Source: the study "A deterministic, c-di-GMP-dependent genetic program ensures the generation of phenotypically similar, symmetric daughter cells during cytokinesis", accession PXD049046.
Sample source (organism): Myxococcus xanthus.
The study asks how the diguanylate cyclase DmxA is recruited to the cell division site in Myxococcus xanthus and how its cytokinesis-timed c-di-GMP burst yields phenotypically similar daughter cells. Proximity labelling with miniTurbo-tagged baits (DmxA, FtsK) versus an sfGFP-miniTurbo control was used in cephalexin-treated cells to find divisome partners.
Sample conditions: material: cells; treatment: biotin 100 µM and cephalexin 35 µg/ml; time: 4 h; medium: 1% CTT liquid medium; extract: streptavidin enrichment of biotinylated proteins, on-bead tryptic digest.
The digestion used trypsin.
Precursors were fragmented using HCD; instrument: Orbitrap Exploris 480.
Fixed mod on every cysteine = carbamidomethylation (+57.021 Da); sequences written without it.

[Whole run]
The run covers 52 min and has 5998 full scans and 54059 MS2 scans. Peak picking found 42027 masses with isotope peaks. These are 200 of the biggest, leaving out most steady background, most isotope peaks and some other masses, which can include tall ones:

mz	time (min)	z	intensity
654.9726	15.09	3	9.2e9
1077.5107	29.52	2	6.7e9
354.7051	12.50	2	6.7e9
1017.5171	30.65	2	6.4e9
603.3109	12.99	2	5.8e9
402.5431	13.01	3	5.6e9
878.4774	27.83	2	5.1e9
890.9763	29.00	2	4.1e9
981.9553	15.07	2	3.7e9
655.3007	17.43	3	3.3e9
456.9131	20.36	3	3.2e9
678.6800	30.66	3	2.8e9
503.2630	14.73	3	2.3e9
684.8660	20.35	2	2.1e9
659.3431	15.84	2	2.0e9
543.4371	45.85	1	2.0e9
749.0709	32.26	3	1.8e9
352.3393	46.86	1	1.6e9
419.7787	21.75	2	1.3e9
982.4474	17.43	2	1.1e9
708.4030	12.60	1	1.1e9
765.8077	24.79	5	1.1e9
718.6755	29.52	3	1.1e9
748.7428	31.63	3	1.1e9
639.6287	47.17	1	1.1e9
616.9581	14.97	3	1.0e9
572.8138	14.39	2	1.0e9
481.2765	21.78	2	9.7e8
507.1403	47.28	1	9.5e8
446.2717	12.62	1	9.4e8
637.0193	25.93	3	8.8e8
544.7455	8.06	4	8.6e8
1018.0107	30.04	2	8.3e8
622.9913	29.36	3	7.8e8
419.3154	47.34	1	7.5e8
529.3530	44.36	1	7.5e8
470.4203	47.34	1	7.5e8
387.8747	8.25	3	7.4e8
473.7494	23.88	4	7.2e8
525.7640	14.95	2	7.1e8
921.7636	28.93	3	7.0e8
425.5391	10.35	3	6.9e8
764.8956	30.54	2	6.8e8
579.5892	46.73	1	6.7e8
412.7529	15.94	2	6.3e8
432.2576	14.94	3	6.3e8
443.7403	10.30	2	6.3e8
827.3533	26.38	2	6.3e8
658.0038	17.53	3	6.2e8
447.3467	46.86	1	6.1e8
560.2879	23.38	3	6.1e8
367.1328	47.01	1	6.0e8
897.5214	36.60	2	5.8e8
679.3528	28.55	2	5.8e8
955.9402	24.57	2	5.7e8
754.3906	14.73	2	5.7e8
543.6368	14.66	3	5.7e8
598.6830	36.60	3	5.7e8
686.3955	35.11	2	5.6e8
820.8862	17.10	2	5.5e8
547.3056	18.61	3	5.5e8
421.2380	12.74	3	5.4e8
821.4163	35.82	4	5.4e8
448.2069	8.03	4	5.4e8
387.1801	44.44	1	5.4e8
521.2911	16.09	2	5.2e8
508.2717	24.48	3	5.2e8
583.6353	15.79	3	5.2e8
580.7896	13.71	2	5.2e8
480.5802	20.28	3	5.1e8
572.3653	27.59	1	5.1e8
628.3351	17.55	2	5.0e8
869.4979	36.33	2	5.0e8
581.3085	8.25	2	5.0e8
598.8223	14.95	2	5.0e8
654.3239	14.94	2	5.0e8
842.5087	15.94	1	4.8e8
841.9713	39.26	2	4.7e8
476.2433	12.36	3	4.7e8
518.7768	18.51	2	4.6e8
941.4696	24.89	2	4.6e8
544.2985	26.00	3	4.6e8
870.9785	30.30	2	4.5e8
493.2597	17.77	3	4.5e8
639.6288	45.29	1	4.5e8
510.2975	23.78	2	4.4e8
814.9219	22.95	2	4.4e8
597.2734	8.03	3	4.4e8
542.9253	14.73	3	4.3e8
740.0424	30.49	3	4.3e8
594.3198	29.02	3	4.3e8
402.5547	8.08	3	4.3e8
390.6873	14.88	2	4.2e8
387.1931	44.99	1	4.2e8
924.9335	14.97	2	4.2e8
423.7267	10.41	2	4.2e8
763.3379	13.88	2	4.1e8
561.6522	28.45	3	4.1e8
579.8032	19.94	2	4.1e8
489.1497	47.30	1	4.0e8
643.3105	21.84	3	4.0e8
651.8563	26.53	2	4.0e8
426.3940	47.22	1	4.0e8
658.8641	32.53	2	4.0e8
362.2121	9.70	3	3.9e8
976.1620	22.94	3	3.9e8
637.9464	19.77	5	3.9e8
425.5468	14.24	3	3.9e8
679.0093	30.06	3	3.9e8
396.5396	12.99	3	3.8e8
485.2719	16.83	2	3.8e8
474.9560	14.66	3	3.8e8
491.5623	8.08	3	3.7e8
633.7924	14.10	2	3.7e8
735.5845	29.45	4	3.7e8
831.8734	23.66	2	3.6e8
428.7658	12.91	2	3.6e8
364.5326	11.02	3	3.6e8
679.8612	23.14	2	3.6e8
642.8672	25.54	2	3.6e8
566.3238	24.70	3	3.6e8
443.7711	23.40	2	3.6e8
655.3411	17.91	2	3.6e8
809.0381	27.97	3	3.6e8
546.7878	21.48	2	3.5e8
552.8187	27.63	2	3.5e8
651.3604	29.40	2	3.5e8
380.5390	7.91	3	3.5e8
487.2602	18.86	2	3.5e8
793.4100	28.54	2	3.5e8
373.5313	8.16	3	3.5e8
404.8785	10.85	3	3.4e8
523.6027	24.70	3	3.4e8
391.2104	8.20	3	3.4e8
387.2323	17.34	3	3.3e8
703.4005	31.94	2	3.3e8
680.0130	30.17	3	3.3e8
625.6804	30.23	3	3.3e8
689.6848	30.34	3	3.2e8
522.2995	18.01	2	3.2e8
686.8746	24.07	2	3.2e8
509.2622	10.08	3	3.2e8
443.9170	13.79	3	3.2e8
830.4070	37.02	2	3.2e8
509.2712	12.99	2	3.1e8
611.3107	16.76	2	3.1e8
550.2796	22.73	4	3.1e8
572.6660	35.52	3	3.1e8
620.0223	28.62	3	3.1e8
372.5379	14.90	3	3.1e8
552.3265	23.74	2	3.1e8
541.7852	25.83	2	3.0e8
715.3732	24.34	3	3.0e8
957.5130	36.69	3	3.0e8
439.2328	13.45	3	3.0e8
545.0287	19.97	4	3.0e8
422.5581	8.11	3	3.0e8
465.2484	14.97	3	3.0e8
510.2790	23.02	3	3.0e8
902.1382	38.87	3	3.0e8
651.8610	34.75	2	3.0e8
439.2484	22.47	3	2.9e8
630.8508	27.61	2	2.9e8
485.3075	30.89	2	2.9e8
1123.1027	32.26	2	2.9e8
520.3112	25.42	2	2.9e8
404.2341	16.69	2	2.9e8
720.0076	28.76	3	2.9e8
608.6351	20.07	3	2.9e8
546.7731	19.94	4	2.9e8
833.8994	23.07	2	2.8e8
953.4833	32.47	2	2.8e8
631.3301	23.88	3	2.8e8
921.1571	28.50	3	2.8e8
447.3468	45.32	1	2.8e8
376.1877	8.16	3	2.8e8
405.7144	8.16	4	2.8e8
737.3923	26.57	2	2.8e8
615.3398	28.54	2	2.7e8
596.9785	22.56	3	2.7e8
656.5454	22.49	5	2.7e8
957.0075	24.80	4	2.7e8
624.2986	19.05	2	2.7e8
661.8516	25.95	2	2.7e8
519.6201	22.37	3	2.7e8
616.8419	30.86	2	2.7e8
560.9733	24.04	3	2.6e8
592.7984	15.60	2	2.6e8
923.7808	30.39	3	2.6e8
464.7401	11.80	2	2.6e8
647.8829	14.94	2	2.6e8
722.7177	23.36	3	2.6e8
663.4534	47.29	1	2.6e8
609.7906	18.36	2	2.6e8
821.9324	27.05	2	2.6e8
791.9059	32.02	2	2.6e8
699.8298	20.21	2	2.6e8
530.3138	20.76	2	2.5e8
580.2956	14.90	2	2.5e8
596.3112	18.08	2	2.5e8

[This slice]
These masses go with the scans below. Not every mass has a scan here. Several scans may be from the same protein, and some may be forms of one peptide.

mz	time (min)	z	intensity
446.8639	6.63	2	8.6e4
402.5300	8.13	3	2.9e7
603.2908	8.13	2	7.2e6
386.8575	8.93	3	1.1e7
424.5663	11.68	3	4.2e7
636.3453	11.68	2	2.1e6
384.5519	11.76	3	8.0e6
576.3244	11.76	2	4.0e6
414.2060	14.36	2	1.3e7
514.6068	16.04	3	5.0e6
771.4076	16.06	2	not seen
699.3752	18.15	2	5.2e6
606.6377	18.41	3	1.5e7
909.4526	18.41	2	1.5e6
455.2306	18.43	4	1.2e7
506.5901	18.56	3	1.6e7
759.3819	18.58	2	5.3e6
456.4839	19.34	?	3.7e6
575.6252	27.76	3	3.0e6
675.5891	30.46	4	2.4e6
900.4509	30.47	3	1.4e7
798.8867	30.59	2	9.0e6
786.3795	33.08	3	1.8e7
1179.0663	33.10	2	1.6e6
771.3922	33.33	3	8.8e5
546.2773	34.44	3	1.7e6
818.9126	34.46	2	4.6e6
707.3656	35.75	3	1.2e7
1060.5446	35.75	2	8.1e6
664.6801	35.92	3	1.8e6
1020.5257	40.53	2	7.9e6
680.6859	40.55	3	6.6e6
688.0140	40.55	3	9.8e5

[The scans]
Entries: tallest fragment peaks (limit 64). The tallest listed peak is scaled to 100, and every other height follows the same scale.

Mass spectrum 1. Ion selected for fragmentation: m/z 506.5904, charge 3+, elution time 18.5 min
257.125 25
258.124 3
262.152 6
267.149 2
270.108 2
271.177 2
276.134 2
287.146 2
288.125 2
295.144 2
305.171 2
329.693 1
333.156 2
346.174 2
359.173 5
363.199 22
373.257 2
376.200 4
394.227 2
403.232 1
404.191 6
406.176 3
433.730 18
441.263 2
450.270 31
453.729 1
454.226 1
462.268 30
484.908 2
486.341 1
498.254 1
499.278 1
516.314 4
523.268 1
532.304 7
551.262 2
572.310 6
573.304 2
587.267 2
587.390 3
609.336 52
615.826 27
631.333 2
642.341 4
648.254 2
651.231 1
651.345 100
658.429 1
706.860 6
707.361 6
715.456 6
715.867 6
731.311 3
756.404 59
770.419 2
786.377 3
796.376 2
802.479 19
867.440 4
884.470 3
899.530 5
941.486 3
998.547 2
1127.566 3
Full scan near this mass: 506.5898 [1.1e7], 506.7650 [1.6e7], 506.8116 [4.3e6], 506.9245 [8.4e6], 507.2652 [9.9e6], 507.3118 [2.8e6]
Ions assigned: y3 = 403.23 | y4 = 516.31 | y6^2 = 394.23 | y9^2 = 572.31 | y10^2 = 615.83 | y11^2 = 651.35 | y12^2 = 715.87 | y6-NH3 = 770.42 | y11-H2O^2 = 642.34 | y12-H2O^2 = 706.86 | y12-NH3^2 = 707.36 | b3-H2O = 270.11
Best match: SEASENIRDIVER
Probability: 99%
Source protein: Carbonic anhydrase (MXAN_0617, Q1DEN8)
Likely co-fragmented peptide: AGQFFVTSR (2+), giving b3 = 257.13 | y2 = 262.15 | y3 = 363.20 | b4 = 404.19 | y4 = 462.27 | b5 = 551.26 | y5 = 609.34 | y6 = 756.40 | y8 = 941.49

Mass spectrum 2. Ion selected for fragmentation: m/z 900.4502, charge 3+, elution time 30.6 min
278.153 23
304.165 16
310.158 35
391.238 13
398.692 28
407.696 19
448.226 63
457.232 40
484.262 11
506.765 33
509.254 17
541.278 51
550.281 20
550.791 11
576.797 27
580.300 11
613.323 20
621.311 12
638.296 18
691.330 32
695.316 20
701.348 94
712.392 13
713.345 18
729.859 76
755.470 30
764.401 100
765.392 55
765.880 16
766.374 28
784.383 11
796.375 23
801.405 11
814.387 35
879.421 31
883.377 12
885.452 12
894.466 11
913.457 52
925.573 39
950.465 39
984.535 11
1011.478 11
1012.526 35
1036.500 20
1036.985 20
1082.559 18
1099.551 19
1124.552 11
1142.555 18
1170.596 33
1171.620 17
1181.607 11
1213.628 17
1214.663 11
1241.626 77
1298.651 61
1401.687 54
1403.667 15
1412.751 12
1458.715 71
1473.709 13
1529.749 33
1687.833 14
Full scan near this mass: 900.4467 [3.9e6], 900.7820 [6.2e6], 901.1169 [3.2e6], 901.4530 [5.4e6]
Ions assigned: y2 = 278.15 | y3 = 391.24 | y6 = 764.40 | y7 = 879.42 | y8 = 950.47 | y10 = 1401.69 | y10^2 = 701.35 | y11 = 1458.72 | y11^2 = 729.86 | y12 = 1529.75 | y14 = 1687.83 | b6 = 713.35 | b7 = 814.39 | b7^2 = 407.70 | b8 = 913.46 | b8^2 = 457.23 | b9 = 1012.53 | b9^2 = 506.77 | b10 = 1099.55 | b10^2 = 550.28 | b11 = 1170.60 | b12 = 1241.63 | b12^2 = 621.31 | b13 = 1298.65 | b7-H2O = 796.38 | b7-H2O^2 = 398.69 | b8-H2O^2 = 448.23 | b10-H2O^2 = 541.28 | b11-H2O^2 = 576.80 | a9 = 984.54 | a12 = 1213.63 | int GPK[Biotin] = 509.25 | int PK[Biotin]AD = 638.30
Best match: CREPVATVVSAAGPK[Biotin]ADPEFLMK
Probability: 90%
Source protein: Carbonic anhydrase (MXAN_0617, Q1DEN8)

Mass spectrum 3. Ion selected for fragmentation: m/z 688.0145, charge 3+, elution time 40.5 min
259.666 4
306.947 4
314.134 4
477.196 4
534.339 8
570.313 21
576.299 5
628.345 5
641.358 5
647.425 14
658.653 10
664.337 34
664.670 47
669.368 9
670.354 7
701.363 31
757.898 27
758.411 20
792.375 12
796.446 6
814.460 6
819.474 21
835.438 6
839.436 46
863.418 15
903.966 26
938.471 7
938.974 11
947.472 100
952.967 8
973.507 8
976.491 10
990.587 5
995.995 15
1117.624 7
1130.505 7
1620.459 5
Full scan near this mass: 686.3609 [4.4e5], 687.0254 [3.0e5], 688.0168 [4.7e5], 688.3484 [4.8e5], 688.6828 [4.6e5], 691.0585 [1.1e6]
Ions assigned: y4 = 534.34 | y5 = 647.43 | y7 = 819.47 | y10 = 1117.62 | y12^2 = 701.36 | y13^2 = 757.90 | y14^2 = 839.44 | y15^2 = 903.97 | y16^2 = 947.47 | y17^2 = 996.00 | y17^3 = 664.34 | y16-H2O^2 = 938.47 | int PSE = 314.13 | int PSEY = 477.20 | y17^3+i = 664.67 | y16-H2O^2+i = 938.97
Best match: APSEYIFDQGLGDLFVIR with a sodium ion in place of a proton (+21.982 Da); the site is not settled
Probability: 90%
Source protein: Carbonic anhydrase (MXAN_0617, Q1DEN8)

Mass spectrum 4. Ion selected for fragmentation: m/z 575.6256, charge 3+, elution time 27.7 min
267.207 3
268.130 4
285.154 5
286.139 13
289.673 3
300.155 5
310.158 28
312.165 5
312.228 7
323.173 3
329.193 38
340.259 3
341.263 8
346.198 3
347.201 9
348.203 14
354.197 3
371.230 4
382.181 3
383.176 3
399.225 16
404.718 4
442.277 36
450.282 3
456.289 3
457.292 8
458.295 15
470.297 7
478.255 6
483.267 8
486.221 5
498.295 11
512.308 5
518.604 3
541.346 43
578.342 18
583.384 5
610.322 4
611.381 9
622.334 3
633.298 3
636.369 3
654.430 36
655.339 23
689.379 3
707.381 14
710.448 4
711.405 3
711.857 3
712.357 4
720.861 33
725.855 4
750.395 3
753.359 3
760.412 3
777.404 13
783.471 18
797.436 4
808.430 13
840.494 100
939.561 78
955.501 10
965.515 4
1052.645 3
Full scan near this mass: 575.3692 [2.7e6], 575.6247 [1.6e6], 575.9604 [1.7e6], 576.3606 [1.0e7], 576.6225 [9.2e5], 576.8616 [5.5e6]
Ions assigned: y3 = 450.28 | y5 = 578.34 | y5^2 = 289.67 | y6 = 707.38 | y6^2 = 354.20 | y7 = 808.43 | y7^2 = 404.72 | y8 = 955.50 | y8^2 = 478.26 | y9^2 = 655.34 | y10^2 = 720.86 | y11^2 = 777.40 | y11^3 = 518.60 | b3 = 285.15 | y6-H2O = 689.38 | y10-H2O^2 = 711.86 | y10-NH3^2 = 712.36 | b3-NH3 = 268.13
Best match: GNIMK[Biotin]FTEGAFRK
Probability: 90%
Source protein: Isocitrate dehydrogenase [NADP] (icd, Q1D6J3)

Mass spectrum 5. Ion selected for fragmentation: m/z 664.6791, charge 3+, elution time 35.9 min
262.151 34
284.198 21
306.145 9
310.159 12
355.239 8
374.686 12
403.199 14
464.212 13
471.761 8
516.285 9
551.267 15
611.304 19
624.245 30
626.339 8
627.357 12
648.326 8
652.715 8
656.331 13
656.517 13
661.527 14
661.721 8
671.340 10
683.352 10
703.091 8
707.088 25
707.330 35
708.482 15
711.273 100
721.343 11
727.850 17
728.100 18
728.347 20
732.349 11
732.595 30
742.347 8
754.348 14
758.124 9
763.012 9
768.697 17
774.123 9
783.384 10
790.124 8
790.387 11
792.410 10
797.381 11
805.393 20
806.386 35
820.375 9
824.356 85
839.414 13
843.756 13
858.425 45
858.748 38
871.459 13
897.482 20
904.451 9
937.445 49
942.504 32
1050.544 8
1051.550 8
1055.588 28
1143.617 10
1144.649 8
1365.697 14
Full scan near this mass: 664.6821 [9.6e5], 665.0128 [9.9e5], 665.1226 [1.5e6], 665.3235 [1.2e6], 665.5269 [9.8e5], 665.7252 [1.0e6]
Ions assigned: y2 = 262.15 | y4 = 464.21 | y5 = 624.25 | y6 = 711.27 | y7 = 824.36 | y8 = 937.45 | y9 = 1050.54 | y12 = 1365.70 | y12^2 = 683.35 | y17^2 = 904.45 | b3 = 284.20 | b4 = 355.24 | b7 = 627.36 | b9 = 871.46 | b10 = 942.50 | b11 = 1055.59 | int SPFA = 403.20 | y9+i = 1051.55
Best match: ALVAGQSPFAIILSCSDSR
Probability: 99%
Source protein: Carbonic anhydrase (MXAN_0617, Q1DEN8)

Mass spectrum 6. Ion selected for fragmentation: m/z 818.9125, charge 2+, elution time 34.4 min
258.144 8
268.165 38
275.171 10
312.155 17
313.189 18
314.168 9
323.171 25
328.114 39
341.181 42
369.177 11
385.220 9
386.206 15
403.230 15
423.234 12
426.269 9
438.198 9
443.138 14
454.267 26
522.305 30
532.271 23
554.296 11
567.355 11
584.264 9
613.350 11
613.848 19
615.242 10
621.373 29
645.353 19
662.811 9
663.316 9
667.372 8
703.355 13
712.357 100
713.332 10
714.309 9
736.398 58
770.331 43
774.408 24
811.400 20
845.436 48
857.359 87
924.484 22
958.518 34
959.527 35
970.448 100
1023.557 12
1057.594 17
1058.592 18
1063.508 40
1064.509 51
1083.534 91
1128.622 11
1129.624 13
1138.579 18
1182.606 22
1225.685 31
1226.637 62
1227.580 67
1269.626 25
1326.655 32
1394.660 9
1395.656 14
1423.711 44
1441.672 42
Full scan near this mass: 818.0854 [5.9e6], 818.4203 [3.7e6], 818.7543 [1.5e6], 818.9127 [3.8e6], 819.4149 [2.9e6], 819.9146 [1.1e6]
Ions assigned: y4 = 584.26 | y6 = 770.33 | y7 = 857.36 | y8 = 970.45 | y9 = 1083.53 | y10 = 1182.61 | y11 = 1269.63 | y12 = 1326.66 | y13 = 1423.71 | y13^2 = 712.36 | b6 = 554.30 | b7 = 667.37 | y13-H2O^2 = 703.36 | b5-NH3 = 438.20 | int LSG = 258.14 | int PGSV = 341.18 | int PGSVI = 454.27
Best match: VNPGSVILSGEMMFR
Probability: 99%
Source protein: Isocitrate dehydrogenase [NADP] (icd, Q1D6J3)
Likely co-fragmented peptide: HVSVVVDPDDYPAVLAELEQQK (3+), giving y2 = 275.17 | y3 = 403.23 | b4 = 423.23 | b5 = 522.31 | y4 = 532.27 | b6 = 621.37 | y5 = 645.35 | b7 = 736.40 | y7 = 845.44 | y8 = 958.52 | y9 = 1057.59 | b10 = 1063.51 | y10 = 1128.62 | y11 = 1225.69 | b13 = 1394.66

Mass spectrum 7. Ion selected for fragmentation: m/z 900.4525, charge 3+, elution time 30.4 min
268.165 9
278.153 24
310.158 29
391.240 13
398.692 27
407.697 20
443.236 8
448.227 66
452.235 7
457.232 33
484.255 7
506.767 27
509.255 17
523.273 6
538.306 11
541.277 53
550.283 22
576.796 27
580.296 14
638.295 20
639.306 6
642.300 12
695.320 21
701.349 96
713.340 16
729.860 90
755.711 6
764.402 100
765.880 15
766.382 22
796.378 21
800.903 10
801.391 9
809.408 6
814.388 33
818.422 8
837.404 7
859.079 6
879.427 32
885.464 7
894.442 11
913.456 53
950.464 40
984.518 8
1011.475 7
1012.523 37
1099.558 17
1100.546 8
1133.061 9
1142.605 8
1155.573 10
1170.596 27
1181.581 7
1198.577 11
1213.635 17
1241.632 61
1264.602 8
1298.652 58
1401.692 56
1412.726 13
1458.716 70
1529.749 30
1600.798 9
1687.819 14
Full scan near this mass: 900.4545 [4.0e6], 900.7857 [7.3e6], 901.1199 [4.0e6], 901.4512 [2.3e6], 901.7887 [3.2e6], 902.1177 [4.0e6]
The same precursor as scan 2 and at about the same time. Shared peaks include scan 2's y7, y8, y10, y10^2, y11, y11^2, y12 and y14.
Ions assigned: y2 = 278.15 | y3 = 391.24 | y4 = 538.31 | y6 = 764.40 | y7 = 879.43 | y8 = 950.46 | y10 = 1401.69 | y10^2 = 701.35 | y11 = 1458.72 | y11^2 = 729.86 | y12 = 1529.75 | y13 = 1600.80 | y13^2 = 800.90 | y14 = 1687.82 | b5 = 642.30 | b6 = 713.34 | b7 = 814.39 | b7^2 = 407.70 | b8 = 913.46 | b8^2 = 457.23 | b9 = 1012.52 | b9^2 = 506.77 | b10 = 1099.56 | b10^2 = 550.28 | b11 = 1170.60 | b12 = 1241.63 | b13 = 1298.65 | b7-H2O = 796.38 | b7-H2O^2 = 398.69 | b8-H2O^2 = 448.23 | b10-H2O^2 = 541.28 | b11-H2O^2 = 576.80 | a8 = 885.46 | a11 = 1142.61 | a12 = 1213.64 | p-H2O^3 = 894.44 | int PVA = 268.17 | int PK[Biotin] = 452.24 | int GPK[Biotin] = 509.26 | int PK[Biotin]A = 523.27 | int AGPK[Biotin] = 580.30 | int PK[Biotin]AD = 638.30
Best match: CREPVATVVSAAGPK[Biotin]ADPEFLMK
Probability: 90%
Source protein: Carbonic anhydrase (MXAN_0617, Q1DEN8)

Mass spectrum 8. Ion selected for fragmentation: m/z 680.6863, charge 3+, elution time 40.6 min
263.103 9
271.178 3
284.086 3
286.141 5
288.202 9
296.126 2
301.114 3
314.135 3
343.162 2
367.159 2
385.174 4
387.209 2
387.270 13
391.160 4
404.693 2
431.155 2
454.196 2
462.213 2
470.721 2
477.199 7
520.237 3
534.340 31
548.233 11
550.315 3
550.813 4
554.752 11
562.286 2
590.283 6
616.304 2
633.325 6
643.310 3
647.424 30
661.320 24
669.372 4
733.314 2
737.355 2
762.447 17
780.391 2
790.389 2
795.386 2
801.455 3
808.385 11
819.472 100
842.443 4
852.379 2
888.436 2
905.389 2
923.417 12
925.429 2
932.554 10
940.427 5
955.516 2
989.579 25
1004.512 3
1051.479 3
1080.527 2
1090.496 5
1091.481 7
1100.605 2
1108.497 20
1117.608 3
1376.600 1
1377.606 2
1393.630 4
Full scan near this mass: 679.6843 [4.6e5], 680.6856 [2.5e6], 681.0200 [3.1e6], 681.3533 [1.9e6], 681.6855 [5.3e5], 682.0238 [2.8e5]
Compared with scan 3, this peptide measures about 21.98 Da lighter. Shared peaks include scan 3's y4, y5 and y7.
Ions assigned: y2 = 288.20 | y3 = 387.27 | y4 = 534.34 | y5 = 647.42 | y6 = 762.45 | y7 = 819.47 | y8 = 932.55 | y9 = 989.58 | b4 = 385.17 | b5 = 548.23 | b6 = 661.32 | b7 = 808.39 | b8 = 923.42 | b9 = 1051.48 | b10 = 1108.50 | b13 = 1393.63 | y2-NH3 = 271.18 | y7-H2O = 801.46 | y10-NH3 = 1100.61 | y10-H2O^2 = 550.32 | y10-NH3^2 = 550.81 | b4-H2O = 367.16 | b6-H2O = 643.31 | b7-H2O = 790.39 | b8-H2O = 905.39 | b10-H2O = 1090.50 | b10-NH3 = 1091.48 | b13-NH3 = 1376.60 | a5 = 520.24 | a6 = 633.33 | a7 = 780.39 | int FD = 263.10 | int LGD = 286.14 | int PSE-H2O = 296.13 | int DQG = 301.11 | int PSE = 314.14 | int GLGD = 343.16 | int FDQ = 391.16 | int PSEY = 477.20 | int PSEYI = 590.28 | int PSEYIF = 737.36 | b13-NH3+i = 1377.61
Best match: APSEYIFDQGLGDLFVIR
Probability: 99%
Source protein: Carbonic anhydrase (MXAN_0617, Q1DEN8)

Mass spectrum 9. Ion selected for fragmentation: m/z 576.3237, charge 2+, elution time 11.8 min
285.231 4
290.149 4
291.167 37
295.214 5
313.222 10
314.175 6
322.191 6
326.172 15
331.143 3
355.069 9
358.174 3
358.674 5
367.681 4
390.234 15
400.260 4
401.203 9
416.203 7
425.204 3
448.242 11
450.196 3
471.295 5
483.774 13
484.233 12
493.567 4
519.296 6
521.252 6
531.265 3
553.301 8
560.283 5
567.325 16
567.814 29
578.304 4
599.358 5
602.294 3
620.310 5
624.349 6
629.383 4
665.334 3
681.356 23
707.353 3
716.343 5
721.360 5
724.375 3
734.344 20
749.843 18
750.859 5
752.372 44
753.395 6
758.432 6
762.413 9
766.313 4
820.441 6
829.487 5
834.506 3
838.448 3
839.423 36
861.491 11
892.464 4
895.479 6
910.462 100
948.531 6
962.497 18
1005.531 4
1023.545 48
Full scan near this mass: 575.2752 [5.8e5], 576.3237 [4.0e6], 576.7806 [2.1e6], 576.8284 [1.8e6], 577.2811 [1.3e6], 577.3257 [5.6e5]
Ions assigned: y3 = 291.17 | y4 = 390.23 | y5 = 553.30 | y7 = 681.36 | y9 = 839.42 | y10 = 910.46 | y11 = 1023.55 | b3 = 313.22 | b4 = 400.26 | b5 = 471.30 | b7 = 599.36 | b8 = 762.41 | b9 = 861.49 | b10 = 948.53 | b11 = 1005.53 | y10-H2O = 892.46 | b3-H2O = 295.21 | a3 = 285.23 | p-H2O^2 = 567.33 | p-NH3^2 = 567.81
Best match: KLASAGAYVSGK
Probability: 99%
Source protein: Ankyrin repeat protein (MXAN_0285, Q1DFK8)

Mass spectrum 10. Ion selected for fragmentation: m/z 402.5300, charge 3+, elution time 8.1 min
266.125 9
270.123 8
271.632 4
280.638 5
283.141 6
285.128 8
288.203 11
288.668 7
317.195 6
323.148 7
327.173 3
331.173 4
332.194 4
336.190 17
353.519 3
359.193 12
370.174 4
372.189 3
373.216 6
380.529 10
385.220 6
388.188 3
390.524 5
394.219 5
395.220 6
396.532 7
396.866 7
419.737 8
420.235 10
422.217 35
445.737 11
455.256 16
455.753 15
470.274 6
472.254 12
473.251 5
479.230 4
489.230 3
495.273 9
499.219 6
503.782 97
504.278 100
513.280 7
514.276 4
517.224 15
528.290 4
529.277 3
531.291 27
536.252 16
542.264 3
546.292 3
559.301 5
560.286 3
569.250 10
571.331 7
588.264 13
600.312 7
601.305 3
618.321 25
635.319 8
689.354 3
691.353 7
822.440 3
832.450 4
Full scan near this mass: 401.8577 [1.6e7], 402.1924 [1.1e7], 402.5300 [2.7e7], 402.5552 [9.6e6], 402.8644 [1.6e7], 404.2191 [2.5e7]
Ions assigned: y2 = 288.20 | y4 = 531.29 | y5 = 618.32 | y6 = 689.35 | b4 = 388.19 | b5 = 517.22 | b6 = 588.26 | y3-NH3 = 385.22 | y4-H2O = 513.28 | y5-H2O = 600.31 | b3-H2O = 283.14 | b4-H2O = 370.17 | b5-H2O = 499.22 | a5 = 489.23 | p-H2O^3 = 396.53 | p-H2O^3+i = 396.87
Best match: DGKSEASENIR
Probability: 99%
Source protein: Carbonic anhydrase (MXAN_0617, Q1DEN8)

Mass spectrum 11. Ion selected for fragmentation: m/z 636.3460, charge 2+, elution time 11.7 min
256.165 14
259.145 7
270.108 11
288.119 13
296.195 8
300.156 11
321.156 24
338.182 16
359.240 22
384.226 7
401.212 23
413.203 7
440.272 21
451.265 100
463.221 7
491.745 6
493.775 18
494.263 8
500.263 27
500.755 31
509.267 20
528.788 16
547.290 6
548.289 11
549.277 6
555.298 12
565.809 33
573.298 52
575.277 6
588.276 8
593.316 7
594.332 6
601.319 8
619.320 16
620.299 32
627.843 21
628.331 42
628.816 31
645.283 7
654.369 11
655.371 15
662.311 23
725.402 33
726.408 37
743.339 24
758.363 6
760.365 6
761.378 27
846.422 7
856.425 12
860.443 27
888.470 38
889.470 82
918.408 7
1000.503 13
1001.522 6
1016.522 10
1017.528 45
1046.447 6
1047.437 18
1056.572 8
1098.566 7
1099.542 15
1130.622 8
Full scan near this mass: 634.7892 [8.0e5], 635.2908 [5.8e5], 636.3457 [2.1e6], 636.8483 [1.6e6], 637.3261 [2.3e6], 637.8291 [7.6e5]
Ions assigned: y3 = 440.27 | y4 = 555.30 | y5 = 654.37 | y6 = 725.40 | y7 = 888.47 | y8 = 1016.52 | b3 = 256.17 | b4 = 384.23 | b5 = 547.29 | y8-NH3^2 = 500.26 | p-NH3^2 = 627.84
Best match: AAIQYAVDHKR
Probability: 99%
Source protein: Isocitrate dehydrogenase [NADP] (icd, Q1D6J3)
Likely co-fragmented peptide: DTPVVVSGGANEK (2+), giving b4 = 413.20 | y6 = 575.28 | y7 = 662.31 | y8 = 761.38 | y9 = 860.44 | y11 = 1056.57

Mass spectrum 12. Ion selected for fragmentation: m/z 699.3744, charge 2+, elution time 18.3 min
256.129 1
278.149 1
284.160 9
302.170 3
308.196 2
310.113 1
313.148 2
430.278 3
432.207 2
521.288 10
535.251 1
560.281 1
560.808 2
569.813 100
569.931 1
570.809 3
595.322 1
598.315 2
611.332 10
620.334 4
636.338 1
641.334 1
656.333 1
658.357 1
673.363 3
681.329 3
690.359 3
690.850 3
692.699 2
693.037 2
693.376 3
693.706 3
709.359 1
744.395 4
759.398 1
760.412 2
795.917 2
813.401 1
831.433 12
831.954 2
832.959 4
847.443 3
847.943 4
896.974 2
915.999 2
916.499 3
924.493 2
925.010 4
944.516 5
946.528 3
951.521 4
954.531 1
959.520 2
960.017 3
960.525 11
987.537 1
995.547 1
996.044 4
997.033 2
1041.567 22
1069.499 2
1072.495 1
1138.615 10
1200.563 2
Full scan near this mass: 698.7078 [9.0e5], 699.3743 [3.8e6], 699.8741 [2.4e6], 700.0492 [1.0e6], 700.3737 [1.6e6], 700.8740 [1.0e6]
Ions assigned: y4 = 430.28 | y6 = 673.36 | y7 = 744.40 | y8 = 831.43 | y9 = 944.52 | y10 = 1041.57 | y10^2 = 521.29 | y11 = 1138.62 | y11^2 = 569.81 | y12^2 = 620.33 | y6-NH3 = 656.33 | y11-H2O^2 = 560.81 | y12-H2O^2 = 611.33 | b7-H2O = 636.34 | int PPI = 308.20
Best match: ASTPPISAQDALAR
Probability: 99%
Source protein: Carbonic anhydrase (MXAN_0617, Q1DEN8)

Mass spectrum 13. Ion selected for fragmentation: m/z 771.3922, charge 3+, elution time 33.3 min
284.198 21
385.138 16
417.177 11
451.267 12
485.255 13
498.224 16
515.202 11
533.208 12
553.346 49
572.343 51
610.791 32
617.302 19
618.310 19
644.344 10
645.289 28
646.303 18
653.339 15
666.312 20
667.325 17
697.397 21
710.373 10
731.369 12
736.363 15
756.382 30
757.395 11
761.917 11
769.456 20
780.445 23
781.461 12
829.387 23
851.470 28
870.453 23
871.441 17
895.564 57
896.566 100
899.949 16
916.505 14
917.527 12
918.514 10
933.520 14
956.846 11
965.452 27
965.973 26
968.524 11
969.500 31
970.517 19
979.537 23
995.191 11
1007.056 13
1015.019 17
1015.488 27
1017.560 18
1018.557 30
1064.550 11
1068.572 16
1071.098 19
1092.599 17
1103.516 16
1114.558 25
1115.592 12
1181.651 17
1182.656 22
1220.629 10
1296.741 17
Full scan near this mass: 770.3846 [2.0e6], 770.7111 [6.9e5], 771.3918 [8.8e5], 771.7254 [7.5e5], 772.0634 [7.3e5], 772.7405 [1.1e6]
Ions assigned: y3 = 451.27 | y6 = 780.45 | y7 = 851.47 | y8 = 979.54 | y9 = 1092.60 | y15^2 = 871.44 | y16^2 = 899.95 | y17^2 = 965.45 | y19^2 = 1064.55 | b3 = 284.20 | b12^2 = 610.79 | b13^2 = 667.33 | b14^2 = 731.37
Best match: LAVVMGHSHCGAIQATLDYLR
Probability: 90%
Source protein: Carbonic anhydrase (MXAN_0617, Q1DEN8)

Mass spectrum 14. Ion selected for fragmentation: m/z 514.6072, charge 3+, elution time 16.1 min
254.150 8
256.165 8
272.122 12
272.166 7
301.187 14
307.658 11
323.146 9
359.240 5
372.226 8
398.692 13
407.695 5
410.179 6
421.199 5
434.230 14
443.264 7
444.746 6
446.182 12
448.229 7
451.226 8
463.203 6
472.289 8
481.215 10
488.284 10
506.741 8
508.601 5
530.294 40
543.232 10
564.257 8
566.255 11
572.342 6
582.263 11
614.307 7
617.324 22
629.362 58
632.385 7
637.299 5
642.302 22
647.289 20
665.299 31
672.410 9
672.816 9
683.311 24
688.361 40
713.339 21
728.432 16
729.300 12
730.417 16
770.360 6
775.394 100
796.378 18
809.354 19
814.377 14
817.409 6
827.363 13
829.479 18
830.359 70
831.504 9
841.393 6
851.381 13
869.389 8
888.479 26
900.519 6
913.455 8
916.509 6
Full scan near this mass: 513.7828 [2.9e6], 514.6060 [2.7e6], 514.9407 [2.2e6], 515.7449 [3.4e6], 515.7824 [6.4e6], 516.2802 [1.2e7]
Compared with scan 2, this peptide measures about 1157.53 Da lighter. Shared peaks include scan 2's b6, b7, b7^2 and b8. Moved by the same mass: that scan's y11 to 301.19 (y3 here), y12 to 372.23 (y4 here), y14 to 530.29 (y6 here).
Ions assigned: y3 = 301.19 | y4 = 372.23 | y5 = 443.26 | y6 = 530.29 | y7 = 629.36 | y8 = 728.43 | y9 = 829.48 | y10 = 900.52 | b3 = 446.18 | b4 = 543.23 | b4^2 = 272.12 | b5 = 642.30 | b6 = 713.34 | b7 = 814.38 | b7^2 = 407.70 | b8 = 913.46 | b7-H2O = 796.38 | b7-H2O^2 = 398.69 | b8-H2O^2 = 448.23 | a5 = 614.31 | p-H2O^3 = 508.60
Best match: CREPVATVVSAAGPK
Probability: 99%
Source protein: Carbonic anhydrase (MXAN_0617, Q1DEN8)

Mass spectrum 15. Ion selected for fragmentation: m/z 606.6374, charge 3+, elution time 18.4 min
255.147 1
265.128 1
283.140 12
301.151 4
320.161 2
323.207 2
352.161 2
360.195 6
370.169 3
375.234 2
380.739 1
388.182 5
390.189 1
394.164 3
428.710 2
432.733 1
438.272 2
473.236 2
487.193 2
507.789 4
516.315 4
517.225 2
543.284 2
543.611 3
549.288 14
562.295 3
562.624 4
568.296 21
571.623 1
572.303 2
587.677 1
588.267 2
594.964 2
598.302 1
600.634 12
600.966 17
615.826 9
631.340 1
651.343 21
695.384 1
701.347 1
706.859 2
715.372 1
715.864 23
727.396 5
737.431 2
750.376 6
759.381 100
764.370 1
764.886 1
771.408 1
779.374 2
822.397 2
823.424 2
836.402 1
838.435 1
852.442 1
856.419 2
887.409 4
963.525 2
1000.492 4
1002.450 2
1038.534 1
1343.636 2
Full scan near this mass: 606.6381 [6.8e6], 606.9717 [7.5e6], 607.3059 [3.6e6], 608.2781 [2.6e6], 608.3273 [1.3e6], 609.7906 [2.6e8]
Against scan 1, this peptide measures about 300.14 Da heavier. The peaks in common include that scan's y4, y9^2, y10^2, y11^2 and y12^2.
Ions assigned: y4 = 516.32 | y5 = 631.34 | y8^2 = 507.79 | y9^2 = 572.30 | y10^2 = 615.83 | y11^2 = 651.34 | y12^2 = 715.86 | y13^2 = 759.38 | y14^2 = 823.42 | y14^3 = 549.29 | y15^3 = 568.30 | b3 = 301.15 | b4 = 388.18 | b5 = 517.23 | b6 = 588.27 | b15^2 = 822.40 | y12-H2O^2 = 706.86 | y13-H2O^2 = 750.38 | b3-H2O = 283.14 | b4-H2O = 370.17 | p-H2O^3 = 600.63 | p-NH3^3 = 600.97
Best match: DGKSEASENIRDIVER
Probability: 99%
Source protein: Carbonic anhydrase (MXAN_0617, Q1DEN8)

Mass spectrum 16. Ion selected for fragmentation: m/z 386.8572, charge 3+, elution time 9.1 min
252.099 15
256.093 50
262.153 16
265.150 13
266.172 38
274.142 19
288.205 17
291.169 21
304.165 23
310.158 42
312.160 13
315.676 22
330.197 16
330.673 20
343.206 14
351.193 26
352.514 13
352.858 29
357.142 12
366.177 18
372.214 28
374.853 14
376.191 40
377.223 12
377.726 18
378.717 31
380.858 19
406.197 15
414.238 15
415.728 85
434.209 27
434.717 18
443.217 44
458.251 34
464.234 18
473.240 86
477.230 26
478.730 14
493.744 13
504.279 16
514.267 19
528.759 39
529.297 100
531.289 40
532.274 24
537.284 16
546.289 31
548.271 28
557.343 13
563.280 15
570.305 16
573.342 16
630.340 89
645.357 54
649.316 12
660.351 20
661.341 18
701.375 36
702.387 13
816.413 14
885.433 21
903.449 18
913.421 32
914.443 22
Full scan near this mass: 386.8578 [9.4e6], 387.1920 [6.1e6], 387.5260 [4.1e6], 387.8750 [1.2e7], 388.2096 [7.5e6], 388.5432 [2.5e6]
Ions assigned: nothing assigned
Best match: no reliable match

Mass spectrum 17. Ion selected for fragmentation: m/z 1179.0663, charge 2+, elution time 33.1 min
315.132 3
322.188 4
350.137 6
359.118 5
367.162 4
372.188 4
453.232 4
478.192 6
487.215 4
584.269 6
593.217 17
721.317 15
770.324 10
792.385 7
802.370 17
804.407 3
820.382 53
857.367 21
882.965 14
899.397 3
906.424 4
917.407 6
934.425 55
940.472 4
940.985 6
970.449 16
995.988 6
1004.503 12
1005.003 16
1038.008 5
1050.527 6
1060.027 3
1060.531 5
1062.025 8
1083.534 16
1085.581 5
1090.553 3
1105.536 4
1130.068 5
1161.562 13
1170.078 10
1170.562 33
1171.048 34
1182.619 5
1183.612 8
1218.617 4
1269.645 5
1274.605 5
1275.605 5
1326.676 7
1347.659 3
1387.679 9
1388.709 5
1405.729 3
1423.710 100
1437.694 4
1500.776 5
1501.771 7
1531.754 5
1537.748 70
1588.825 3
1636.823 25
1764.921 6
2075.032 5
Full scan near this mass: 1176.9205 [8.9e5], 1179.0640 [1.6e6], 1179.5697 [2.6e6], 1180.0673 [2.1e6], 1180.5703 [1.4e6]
Relative to scan 6, this peptide measures about 720.31 Da heavier. The peaks in common include that scan's y6, y7, y8, y9, y10, y11, y12 and y13. Moved by the same mass: that scan's b6 to 1274.61 (b12 here), b7 to 1387.68 (b13 here).
Ions assigned: y2 = 322.19 | y3 = 453.23 | y4 = 584.27 | y6 = 770.32 | y7 = 857.37 | y8 = 970.45 | y9 = 1083.53 | y10 = 1182.62 | y11 = 1269.65 | y12 = 1326.68 | y13 = 1423.71 | y14 = 1537.75 | y15 = 1636.82 | y16 = 1764.92 | y16^2 = 882.97 | y17^2 = 940.47 | y18^2 = 1004.50 | y19^2 = 1062.03 | b3 = 350.14 | b4 = 478.19 | b5 = 593.22 | b6 = 721.32 | b7 = 820.38 | b8 = 934.43 | b12 = 1274.61 | b13 = 1387.68 | b14 = 1500.78 | y18-NH3^2 = 995.99 | b7-H2O = 802.37 | b8-NH3 = 917.41 | a7 = 792.39 | p-H2O^2 = 1170.08 | p-NH3^2 = 1170.56 | int ADQ = 315.13 | int DQD = 359.12 | int QDK = 372.19 | int DQDK = 487.22 | y18^2+i = 1005.00 | b12+i = 1275.61 | b14+i = 1501.77
Best match: YADQDKVNPGSVILSGEMMFR
Probability: 99%
Source protein: Isocitrate dehydrogenase [NADP] (icd, Q1D6J3)

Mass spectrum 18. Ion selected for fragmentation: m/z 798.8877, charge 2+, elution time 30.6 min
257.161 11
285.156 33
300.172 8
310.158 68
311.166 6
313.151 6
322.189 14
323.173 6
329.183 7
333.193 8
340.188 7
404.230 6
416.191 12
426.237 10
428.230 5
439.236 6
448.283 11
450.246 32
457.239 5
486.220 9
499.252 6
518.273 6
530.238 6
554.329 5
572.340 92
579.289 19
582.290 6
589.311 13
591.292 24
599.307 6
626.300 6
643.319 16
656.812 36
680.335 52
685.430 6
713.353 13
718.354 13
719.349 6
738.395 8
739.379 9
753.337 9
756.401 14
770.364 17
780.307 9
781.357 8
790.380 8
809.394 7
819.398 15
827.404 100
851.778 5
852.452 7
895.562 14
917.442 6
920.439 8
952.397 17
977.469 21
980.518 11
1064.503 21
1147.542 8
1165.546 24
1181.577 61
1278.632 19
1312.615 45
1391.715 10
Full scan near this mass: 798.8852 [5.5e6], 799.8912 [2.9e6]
Relative to scan 4, the neutral mass is about 128.09 Da lighter. Recurring here: that scan's b3. Shifted by that mass: that scan's y3 to 322.19 (y2 here), y5 to 450.25 (y4 here), y6 to 579.29 (y5 here), y7 to 680.34 (y6 here), y8 to 827.40 (y7 here).
Ions assigned: y2 = 322.19 | y4 = 450.25 | y5 = 579.29 | y6 = 680.34 | y7 = 827.40 | y8 = 1181.58 | y8^2 = 591.29 | y9 = 1312.62 | y9^2 = 656.81 | y10^2 = 713.35 | b3 = 285.16 | b5 = 770.36 | b6 = 917.44 | y7-H2O = 809.39 | y8-H2O^2 = 582.29 | b5-NH3 = 753.34 | a3 = 257.16 | p-NH3^2 = 790.38 | int MK[Biotin] = 486.22 | int IMK[Biotin] = 599.31
Best match: GNIMK[Biotin]FTEGAFR
Probability: 90%
Source protein: Isocitrate dehydrogenase [NADP] (icd, Q1D6J3)

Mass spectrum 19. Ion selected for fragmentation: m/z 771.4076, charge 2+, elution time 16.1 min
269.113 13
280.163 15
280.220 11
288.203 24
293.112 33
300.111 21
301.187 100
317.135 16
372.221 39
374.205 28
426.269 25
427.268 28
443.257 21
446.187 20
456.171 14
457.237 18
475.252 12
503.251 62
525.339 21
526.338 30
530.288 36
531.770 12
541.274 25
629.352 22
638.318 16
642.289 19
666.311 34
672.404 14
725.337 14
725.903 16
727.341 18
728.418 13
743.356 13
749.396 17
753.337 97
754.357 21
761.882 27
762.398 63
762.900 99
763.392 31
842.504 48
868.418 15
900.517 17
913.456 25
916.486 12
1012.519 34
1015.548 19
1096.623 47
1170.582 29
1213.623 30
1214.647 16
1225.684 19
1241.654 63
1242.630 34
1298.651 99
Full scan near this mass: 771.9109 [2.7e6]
The same neutral mass as scan 14, at another charge and at about the same time. Shared peaks include that scan's b8, y3, y4, y5, y6, y7, y8 and y10.
Ions assigned: y3 = 301.19 | y4 = 372.22 | y5 = 443.26 | y6 = 530.29 | y7 = 629.35 | y8 = 728.42 | y10 = 900.52 | y12 = 1096.62 | y13 = 1225.68 | b2 = 317.14 | b3 = 446.19 | b5 = 642.29 | b8 = 913.46 | b8^2 = 457.24 | b9 = 1012.52 | b11 = 1170.58 | b12 = 1241.65 | b13 = 1298.65 | b2-NH3 = 300.11 | b10-H2O^2 = 541.27 | a12 = 1213.62 | p-H2O^2 = 762.40 | p-NH3^2 = 762.90
Best match: CREPVATVVSAAGPK
Probability: 95%
Source protein: Carbonic anhydrase (MXAN_0617, Q1DEN8)

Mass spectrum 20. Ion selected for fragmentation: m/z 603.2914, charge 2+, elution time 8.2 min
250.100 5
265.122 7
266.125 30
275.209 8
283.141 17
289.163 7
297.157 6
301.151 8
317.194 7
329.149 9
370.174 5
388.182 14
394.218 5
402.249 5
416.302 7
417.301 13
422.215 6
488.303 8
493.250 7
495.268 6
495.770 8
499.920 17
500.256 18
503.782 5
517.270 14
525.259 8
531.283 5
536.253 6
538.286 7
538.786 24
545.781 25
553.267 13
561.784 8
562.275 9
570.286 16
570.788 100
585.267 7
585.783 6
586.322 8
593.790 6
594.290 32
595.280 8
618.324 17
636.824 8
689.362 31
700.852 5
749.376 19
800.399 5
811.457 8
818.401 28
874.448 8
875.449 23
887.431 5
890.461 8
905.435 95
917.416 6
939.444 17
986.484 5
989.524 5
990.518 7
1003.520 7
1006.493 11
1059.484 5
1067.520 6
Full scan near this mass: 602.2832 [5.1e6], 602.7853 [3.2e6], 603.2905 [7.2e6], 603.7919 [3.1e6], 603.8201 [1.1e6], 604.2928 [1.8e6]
The same neutral mass as scan 10, at another charge and at about the same time. Recurring here: scan 10's b4, y4, y5 and y6.
Ions assigned: y3 = 402.25 | y4 = 531.28 | y5 = 618.32 | y6 = 689.36 | y7 = 818.40 | y8 = 905.44 | y9^2 = 517.27 | y10^2 = 545.78 | b3 = 301.15 | b4 = 388.18 | y7-H2O = 800.40 | y8-H2O = 887.43 | b3-H2O = 283.14 | b4-H2O = 370.17 | b7-H2O^2 = 329.15 | p-H2O^2 = 594.29
Best match: DGKSEASENIR
Probability: 99%
Source protein: Carbonic anhydrase (MXAN_0617, Q1DEN8)

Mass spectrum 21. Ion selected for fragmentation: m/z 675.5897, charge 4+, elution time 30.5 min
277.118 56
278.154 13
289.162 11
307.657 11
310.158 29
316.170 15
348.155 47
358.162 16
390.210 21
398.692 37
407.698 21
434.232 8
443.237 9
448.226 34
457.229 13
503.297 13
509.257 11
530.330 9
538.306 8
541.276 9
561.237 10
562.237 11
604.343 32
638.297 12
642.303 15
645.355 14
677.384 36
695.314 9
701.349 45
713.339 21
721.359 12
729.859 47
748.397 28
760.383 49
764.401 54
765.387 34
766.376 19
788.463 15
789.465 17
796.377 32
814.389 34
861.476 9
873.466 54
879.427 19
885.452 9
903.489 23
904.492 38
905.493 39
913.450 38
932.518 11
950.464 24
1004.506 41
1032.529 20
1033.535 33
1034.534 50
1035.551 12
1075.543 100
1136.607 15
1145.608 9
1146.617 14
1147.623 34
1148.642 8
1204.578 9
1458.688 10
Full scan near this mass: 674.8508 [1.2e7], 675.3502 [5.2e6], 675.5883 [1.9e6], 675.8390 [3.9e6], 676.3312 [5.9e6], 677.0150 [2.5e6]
The same neutral mass as scan 2, at another charge and at about the same time. The peaks in common include that scan's b8, b8^2, y2, y6, y7, y8, y10^2 and y11^2.
Ions assigned: y2 = 278.15 | y4 = 538.31 | y6 = 764.40 | y7 = 879.43 | y8 = 950.46 | y10^2 = 701.35 | y11^2 = 729.86 | b5 = 642.30 | b6 = 713.34 | b7 = 814.39 | b7^2 = 407.70 | b8 = 913.45 | b8^2 = 457.23 | b7-H2O = 796.38 | b7-H2O^2 = 398.69 | b8-H2O^2 = 448.23 | b10-H2O^2 = 541.28 | int GPK[Biotin] = 509.26 | int PK[Biotin]AD = 638.30
Best match: CREPVATVVSAAGPK[Biotin]ADPEFLMK
Probability: 85%
Other contenders: another sequence or form - 15%
Source protein: Carbonic anhydrase (MXAN_0617, Q1DEN8)

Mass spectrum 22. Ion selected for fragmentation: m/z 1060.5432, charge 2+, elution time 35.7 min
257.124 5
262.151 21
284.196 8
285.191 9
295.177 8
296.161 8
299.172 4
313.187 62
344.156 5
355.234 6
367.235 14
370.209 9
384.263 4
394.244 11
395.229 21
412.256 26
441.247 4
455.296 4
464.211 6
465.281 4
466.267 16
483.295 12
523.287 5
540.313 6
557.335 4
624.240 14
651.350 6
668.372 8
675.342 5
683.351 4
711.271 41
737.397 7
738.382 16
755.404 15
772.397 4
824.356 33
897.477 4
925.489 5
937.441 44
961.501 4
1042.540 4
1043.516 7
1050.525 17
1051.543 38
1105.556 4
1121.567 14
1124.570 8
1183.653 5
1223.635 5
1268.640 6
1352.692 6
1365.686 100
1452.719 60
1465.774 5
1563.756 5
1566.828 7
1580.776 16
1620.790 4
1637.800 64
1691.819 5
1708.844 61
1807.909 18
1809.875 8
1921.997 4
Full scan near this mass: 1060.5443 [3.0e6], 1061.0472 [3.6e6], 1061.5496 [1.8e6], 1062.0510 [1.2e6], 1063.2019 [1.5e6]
Relative to scan 5, this peptide measures about 128.06 Da heavier. Shared peaks include that scan's y4, y5, y6, y7, y8, y9, y12 and y12^2. Moved by the same mass: scan 5's b3 to 412.26 (b4 here), b4 to 483.30 (b5 here), b7 to 755.40 (b8 here), b11 to 1183.65 (b12 here).
Ions assigned: y2 = 262.15 | y4 = 464.21 | y5 = 624.24 | y6 = 711.27 | y7 = 824.36 | y8 = 937.44 | y9 = 1050.53 | y10 = 1121.57 | y11 = 1268.64 | y12 = 1365.69 | y12^2 = 683.35 | y13 = 1452.72 | y14 = 1580.78 | y15 = 1637.80 | y16 = 1708.84 | y17 = 1807.91 | b3 = 313.19 | b4 = 412.26 | b5 = 483.30 | b6 = 540.31 | b7 = 668.37 | b8 = 755.40 | b12 = 1183.65 | y14-NH3 = 1563.76 | y16-NH3 = 1691.82 | b3-H2O = 295.18 | b3-NH3 = 296.16 | b4-H2O = 394.24 | b4-NH3 = 395.23 | b5-H2O = 465.28 | b5-NH3 = 466.27 | b6-NH3 = 523.29 | b7-NH3 = 651.35 | b8-H2O = 737.40 | b8-NH3 = 738.38 | a3 = 285.19 | a4 = 384.26 | a5 = 455.30 | p-H2O^2 = 1051.54 | int AGQ = 257.12 | int ALV = 284.20 | int AGQS = 344.16 | int ALVA = 355.23
Best match: QALVAGQSPFAIILSCSDSR
Probability: 99%
Source protein: Carbonic anhydrase (MXAN_0617, Q1DEN8)

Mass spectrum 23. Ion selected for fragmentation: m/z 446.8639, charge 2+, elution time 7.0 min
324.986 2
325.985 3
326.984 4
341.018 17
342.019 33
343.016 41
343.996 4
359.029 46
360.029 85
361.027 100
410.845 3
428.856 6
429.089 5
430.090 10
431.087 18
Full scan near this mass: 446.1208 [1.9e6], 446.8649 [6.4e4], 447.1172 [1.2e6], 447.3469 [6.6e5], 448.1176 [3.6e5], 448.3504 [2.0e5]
Ions assigned: nothing assigned
Best match: no peptide assigned

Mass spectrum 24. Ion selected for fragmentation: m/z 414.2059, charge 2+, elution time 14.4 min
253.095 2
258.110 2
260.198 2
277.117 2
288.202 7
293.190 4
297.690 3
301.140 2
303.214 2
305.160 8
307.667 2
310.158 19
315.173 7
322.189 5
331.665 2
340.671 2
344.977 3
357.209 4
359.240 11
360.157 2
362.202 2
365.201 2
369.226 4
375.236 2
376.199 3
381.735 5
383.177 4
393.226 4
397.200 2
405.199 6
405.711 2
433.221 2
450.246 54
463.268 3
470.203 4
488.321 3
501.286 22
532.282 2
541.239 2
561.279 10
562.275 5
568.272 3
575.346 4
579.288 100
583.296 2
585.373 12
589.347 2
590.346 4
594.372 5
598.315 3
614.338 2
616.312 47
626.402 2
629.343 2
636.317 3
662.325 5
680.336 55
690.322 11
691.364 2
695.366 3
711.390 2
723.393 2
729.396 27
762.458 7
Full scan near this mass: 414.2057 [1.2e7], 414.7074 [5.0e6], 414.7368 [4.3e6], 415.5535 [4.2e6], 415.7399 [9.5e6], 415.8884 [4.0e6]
Relative to scan 18, this peptide measures about 769.36 Da lighter. Recurring here: that scan's y2, y4, y5 and y6.
Ions assigned: y2 = 322.19 | y3 = 393.23 | y4 = 450.25 | y5 = 579.29 | y6 = 680.34 | y6^2 = 340.67 | y2-NH3 = 305.16 | y3-NH3 = 376.20 | y4-NH3 = 433.22 | y5-H2O = 561.28 | y6-H2O = 662.33 | y6-H2O^2 = 331.67 | b3-H2O = 360.16 | p-H2O^2 = 405.20 | int EGA = 258.11
Best match: FTEGAFR
Probability: 99%
Source protein: Isocitrate dehydrogenase [NADP] (icd, Q1D6J3)

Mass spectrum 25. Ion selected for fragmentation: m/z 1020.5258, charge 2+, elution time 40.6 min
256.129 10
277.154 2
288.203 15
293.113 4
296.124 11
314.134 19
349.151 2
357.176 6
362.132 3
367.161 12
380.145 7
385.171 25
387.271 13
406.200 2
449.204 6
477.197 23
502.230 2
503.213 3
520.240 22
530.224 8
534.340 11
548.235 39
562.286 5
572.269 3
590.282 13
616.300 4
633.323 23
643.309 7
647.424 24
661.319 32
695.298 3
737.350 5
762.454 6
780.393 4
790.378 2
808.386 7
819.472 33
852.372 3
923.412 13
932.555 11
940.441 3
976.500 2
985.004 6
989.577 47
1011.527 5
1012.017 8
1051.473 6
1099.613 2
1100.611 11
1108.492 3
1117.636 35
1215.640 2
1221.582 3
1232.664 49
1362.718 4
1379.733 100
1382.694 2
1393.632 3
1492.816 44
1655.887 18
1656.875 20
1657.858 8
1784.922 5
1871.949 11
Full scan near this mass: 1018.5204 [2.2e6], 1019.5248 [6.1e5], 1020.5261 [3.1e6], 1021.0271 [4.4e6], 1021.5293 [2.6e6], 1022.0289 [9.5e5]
The same neutral mass as scan 8, in a different charge state and at about the same time. Recurring here: that scan's y2, y3, y4, y5, y6, y7, y8 and y9.
Ions assigned: y2 = 288.20 | y3 = 387.27 | y4 = 534.34 | y5 = 647.42 | y6 = 762.45 | y7 = 819.47 | y8 = 932.56 | y9 = 989.58 | y10 = 1117.64 | y11 = 1232.66 | y12 = 1379.73 | y13 = 1492.82 | y14 = 1655.89 | y15 = 1784.92 | y16 = 1871.95 | y17^2 = 985.00 | b3 = 256.13 | b4 = 385.17 | b5 = 548.24 | b6 = 661.32 | b7 = 808.39 | b8 = 923.41 | b9 = 1051.47 | b10 = 1108.49 | b11 = 1221.58 | b13 = 1393.63 | y10-NH3 = 1100.61 | y11-NH3 = 1215.64 | y17-NH3^2 = 976.50 | b4-H2O = 367.16 | b5-H2O = 530.22 | b6-H2O = 643.31 | b7-H2O = 790.38 | a4 = 357.18 | a5 = 520.24 | a6 = 633.32 | a7 = 780.39 | p-H2O^2 = 1011.53 | p-NH3^2 = 1012.02 | int YI = 277.15 | int EY = 293.11 | int PSE-H2O = 296.12 | int PSE = 314.13 | int SEY-H2O = 362.13 | int SEY = 380.15 | int EYI = 406.20 | int PSEY = 477.20 | int PSEYI = 590.28 | int PSEYIF = 737.35
Best match: APSEYIFDQGLGDLFVIR
Probability: 99%
Source protein: Carbonic anhydrase (MXAN_0617, Q1DEN8)

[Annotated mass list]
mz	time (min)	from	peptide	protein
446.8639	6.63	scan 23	unlabelled	-
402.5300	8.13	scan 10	DGKSEASENIR	Carbonic anhydrase (Q1DEN8)
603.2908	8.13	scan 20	DGKSEASENIR	Carbonic anhydrase (Q1DEN8)
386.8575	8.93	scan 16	unlabelled	-
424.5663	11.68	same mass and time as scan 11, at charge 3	AAIQYAVDHKR	icd
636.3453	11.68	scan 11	AAIQYAVDHKR	icd
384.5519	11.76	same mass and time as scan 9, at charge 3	KLASAGAYVSGK	Ankyrin repeat protein (Q1DFK8)
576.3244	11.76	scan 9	KLASAGAYVSGK	Ankyrin repeat protein (Q1DFK8)
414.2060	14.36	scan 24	FTEGAFR	icd
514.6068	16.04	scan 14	CREPVATVVSAAGPK	Carbonic anhydrase (Q1DEN8)
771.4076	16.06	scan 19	CREPVATVVSAAGPK	Carbonic anhydrase (Q1DEN8)
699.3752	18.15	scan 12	ASTPPISAQDALAR	Carbonic anhydrase (Q1DEN8)
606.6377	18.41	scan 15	DGKSEASENIRDIVER	Carbonic anhydrase (Q1DEN8)
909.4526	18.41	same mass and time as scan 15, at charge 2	DGKSEASENIRDIVER	Carbonic anhydrase (Q1DEN8)
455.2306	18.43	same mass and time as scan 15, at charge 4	DGKSEASENIRDIVER	Carbonic anhydrase (Q1DEN8)
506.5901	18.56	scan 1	SEASENIRDIVER	Carbonic anhydrase (Q1DEN8)
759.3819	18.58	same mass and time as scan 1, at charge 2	SEASENIRDIVER	Carbonic anhydrase (Q1DEN8)
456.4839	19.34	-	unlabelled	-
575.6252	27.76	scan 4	GNIMK[Biotin]FTEGAFRK	icd
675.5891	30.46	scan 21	CREPVATVVSAAGPK[Biotin]ADPEFLMK	Carbonic anhydrase (Q1DEN8)
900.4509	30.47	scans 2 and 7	CREPVATVVSAAGPK[Biotin]ADPEFLMK	Carbonic anhydrase (Q1DEN8)
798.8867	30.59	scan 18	GNIMK[Biotin]FTEGAFR	icd
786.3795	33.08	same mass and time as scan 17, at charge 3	YADQDKVNPGSVILSGEMMFR	icd
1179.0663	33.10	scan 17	YADQDKVNPGSVILSGEMMFR	icd
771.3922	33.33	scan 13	LAVVMGHSHCGAIQATLDYLR	Carbonic anhydrase (Q1DEN8)
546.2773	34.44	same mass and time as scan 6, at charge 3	VNPGSVILSGEMMFR	icd
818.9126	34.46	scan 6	VNPGSVILSGEMMFR	icd
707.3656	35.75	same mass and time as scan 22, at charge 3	QALVAGQSPFAIILSCSDSR	Carbonic anhydrase (Q1DEN8)
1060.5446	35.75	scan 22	QALVAGQSPFAIILSCSDSR	Carbonic anhydrase (Q1DEN8)
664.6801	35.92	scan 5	ALVAGQSPFAIILSCSDSR	Carbonic anhydrase (Q1DEN8)
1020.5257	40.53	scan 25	APSEYIFDQGLGDLFVIR	Carbonic anhydrase (Q1DEN8)
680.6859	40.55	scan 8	APSEYIFDQGLGDLFVIR	Carbonic anhydrase (Q1DEN8)
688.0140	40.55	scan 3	APSEYIFDQGLGDLFVIR with a sodium ion in place of a proton (+21.982 Da) (unlocalised)	Carbonic anhydrase (Q1DEN8)

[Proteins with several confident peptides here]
- Scans 1, 2, 3, 5, 7, 8, 10, 12, 13, 14, 15, 19, 20, 21, 22 and 25: 10 peptides of Carbonic anhydrase (MXAN_0617, Q1DEN8). These scans cover residues 4-17, 42-79 and 104-163 of its 213 residues.
- Scans 4, 6, 11, 17, 18 and 24: 6 peptides of Isocitrate dehydrogenase [NADP] (icd, Q1D6J3). These scans cover residues 208-218, 227-239 and 356-376 of its 432 residues.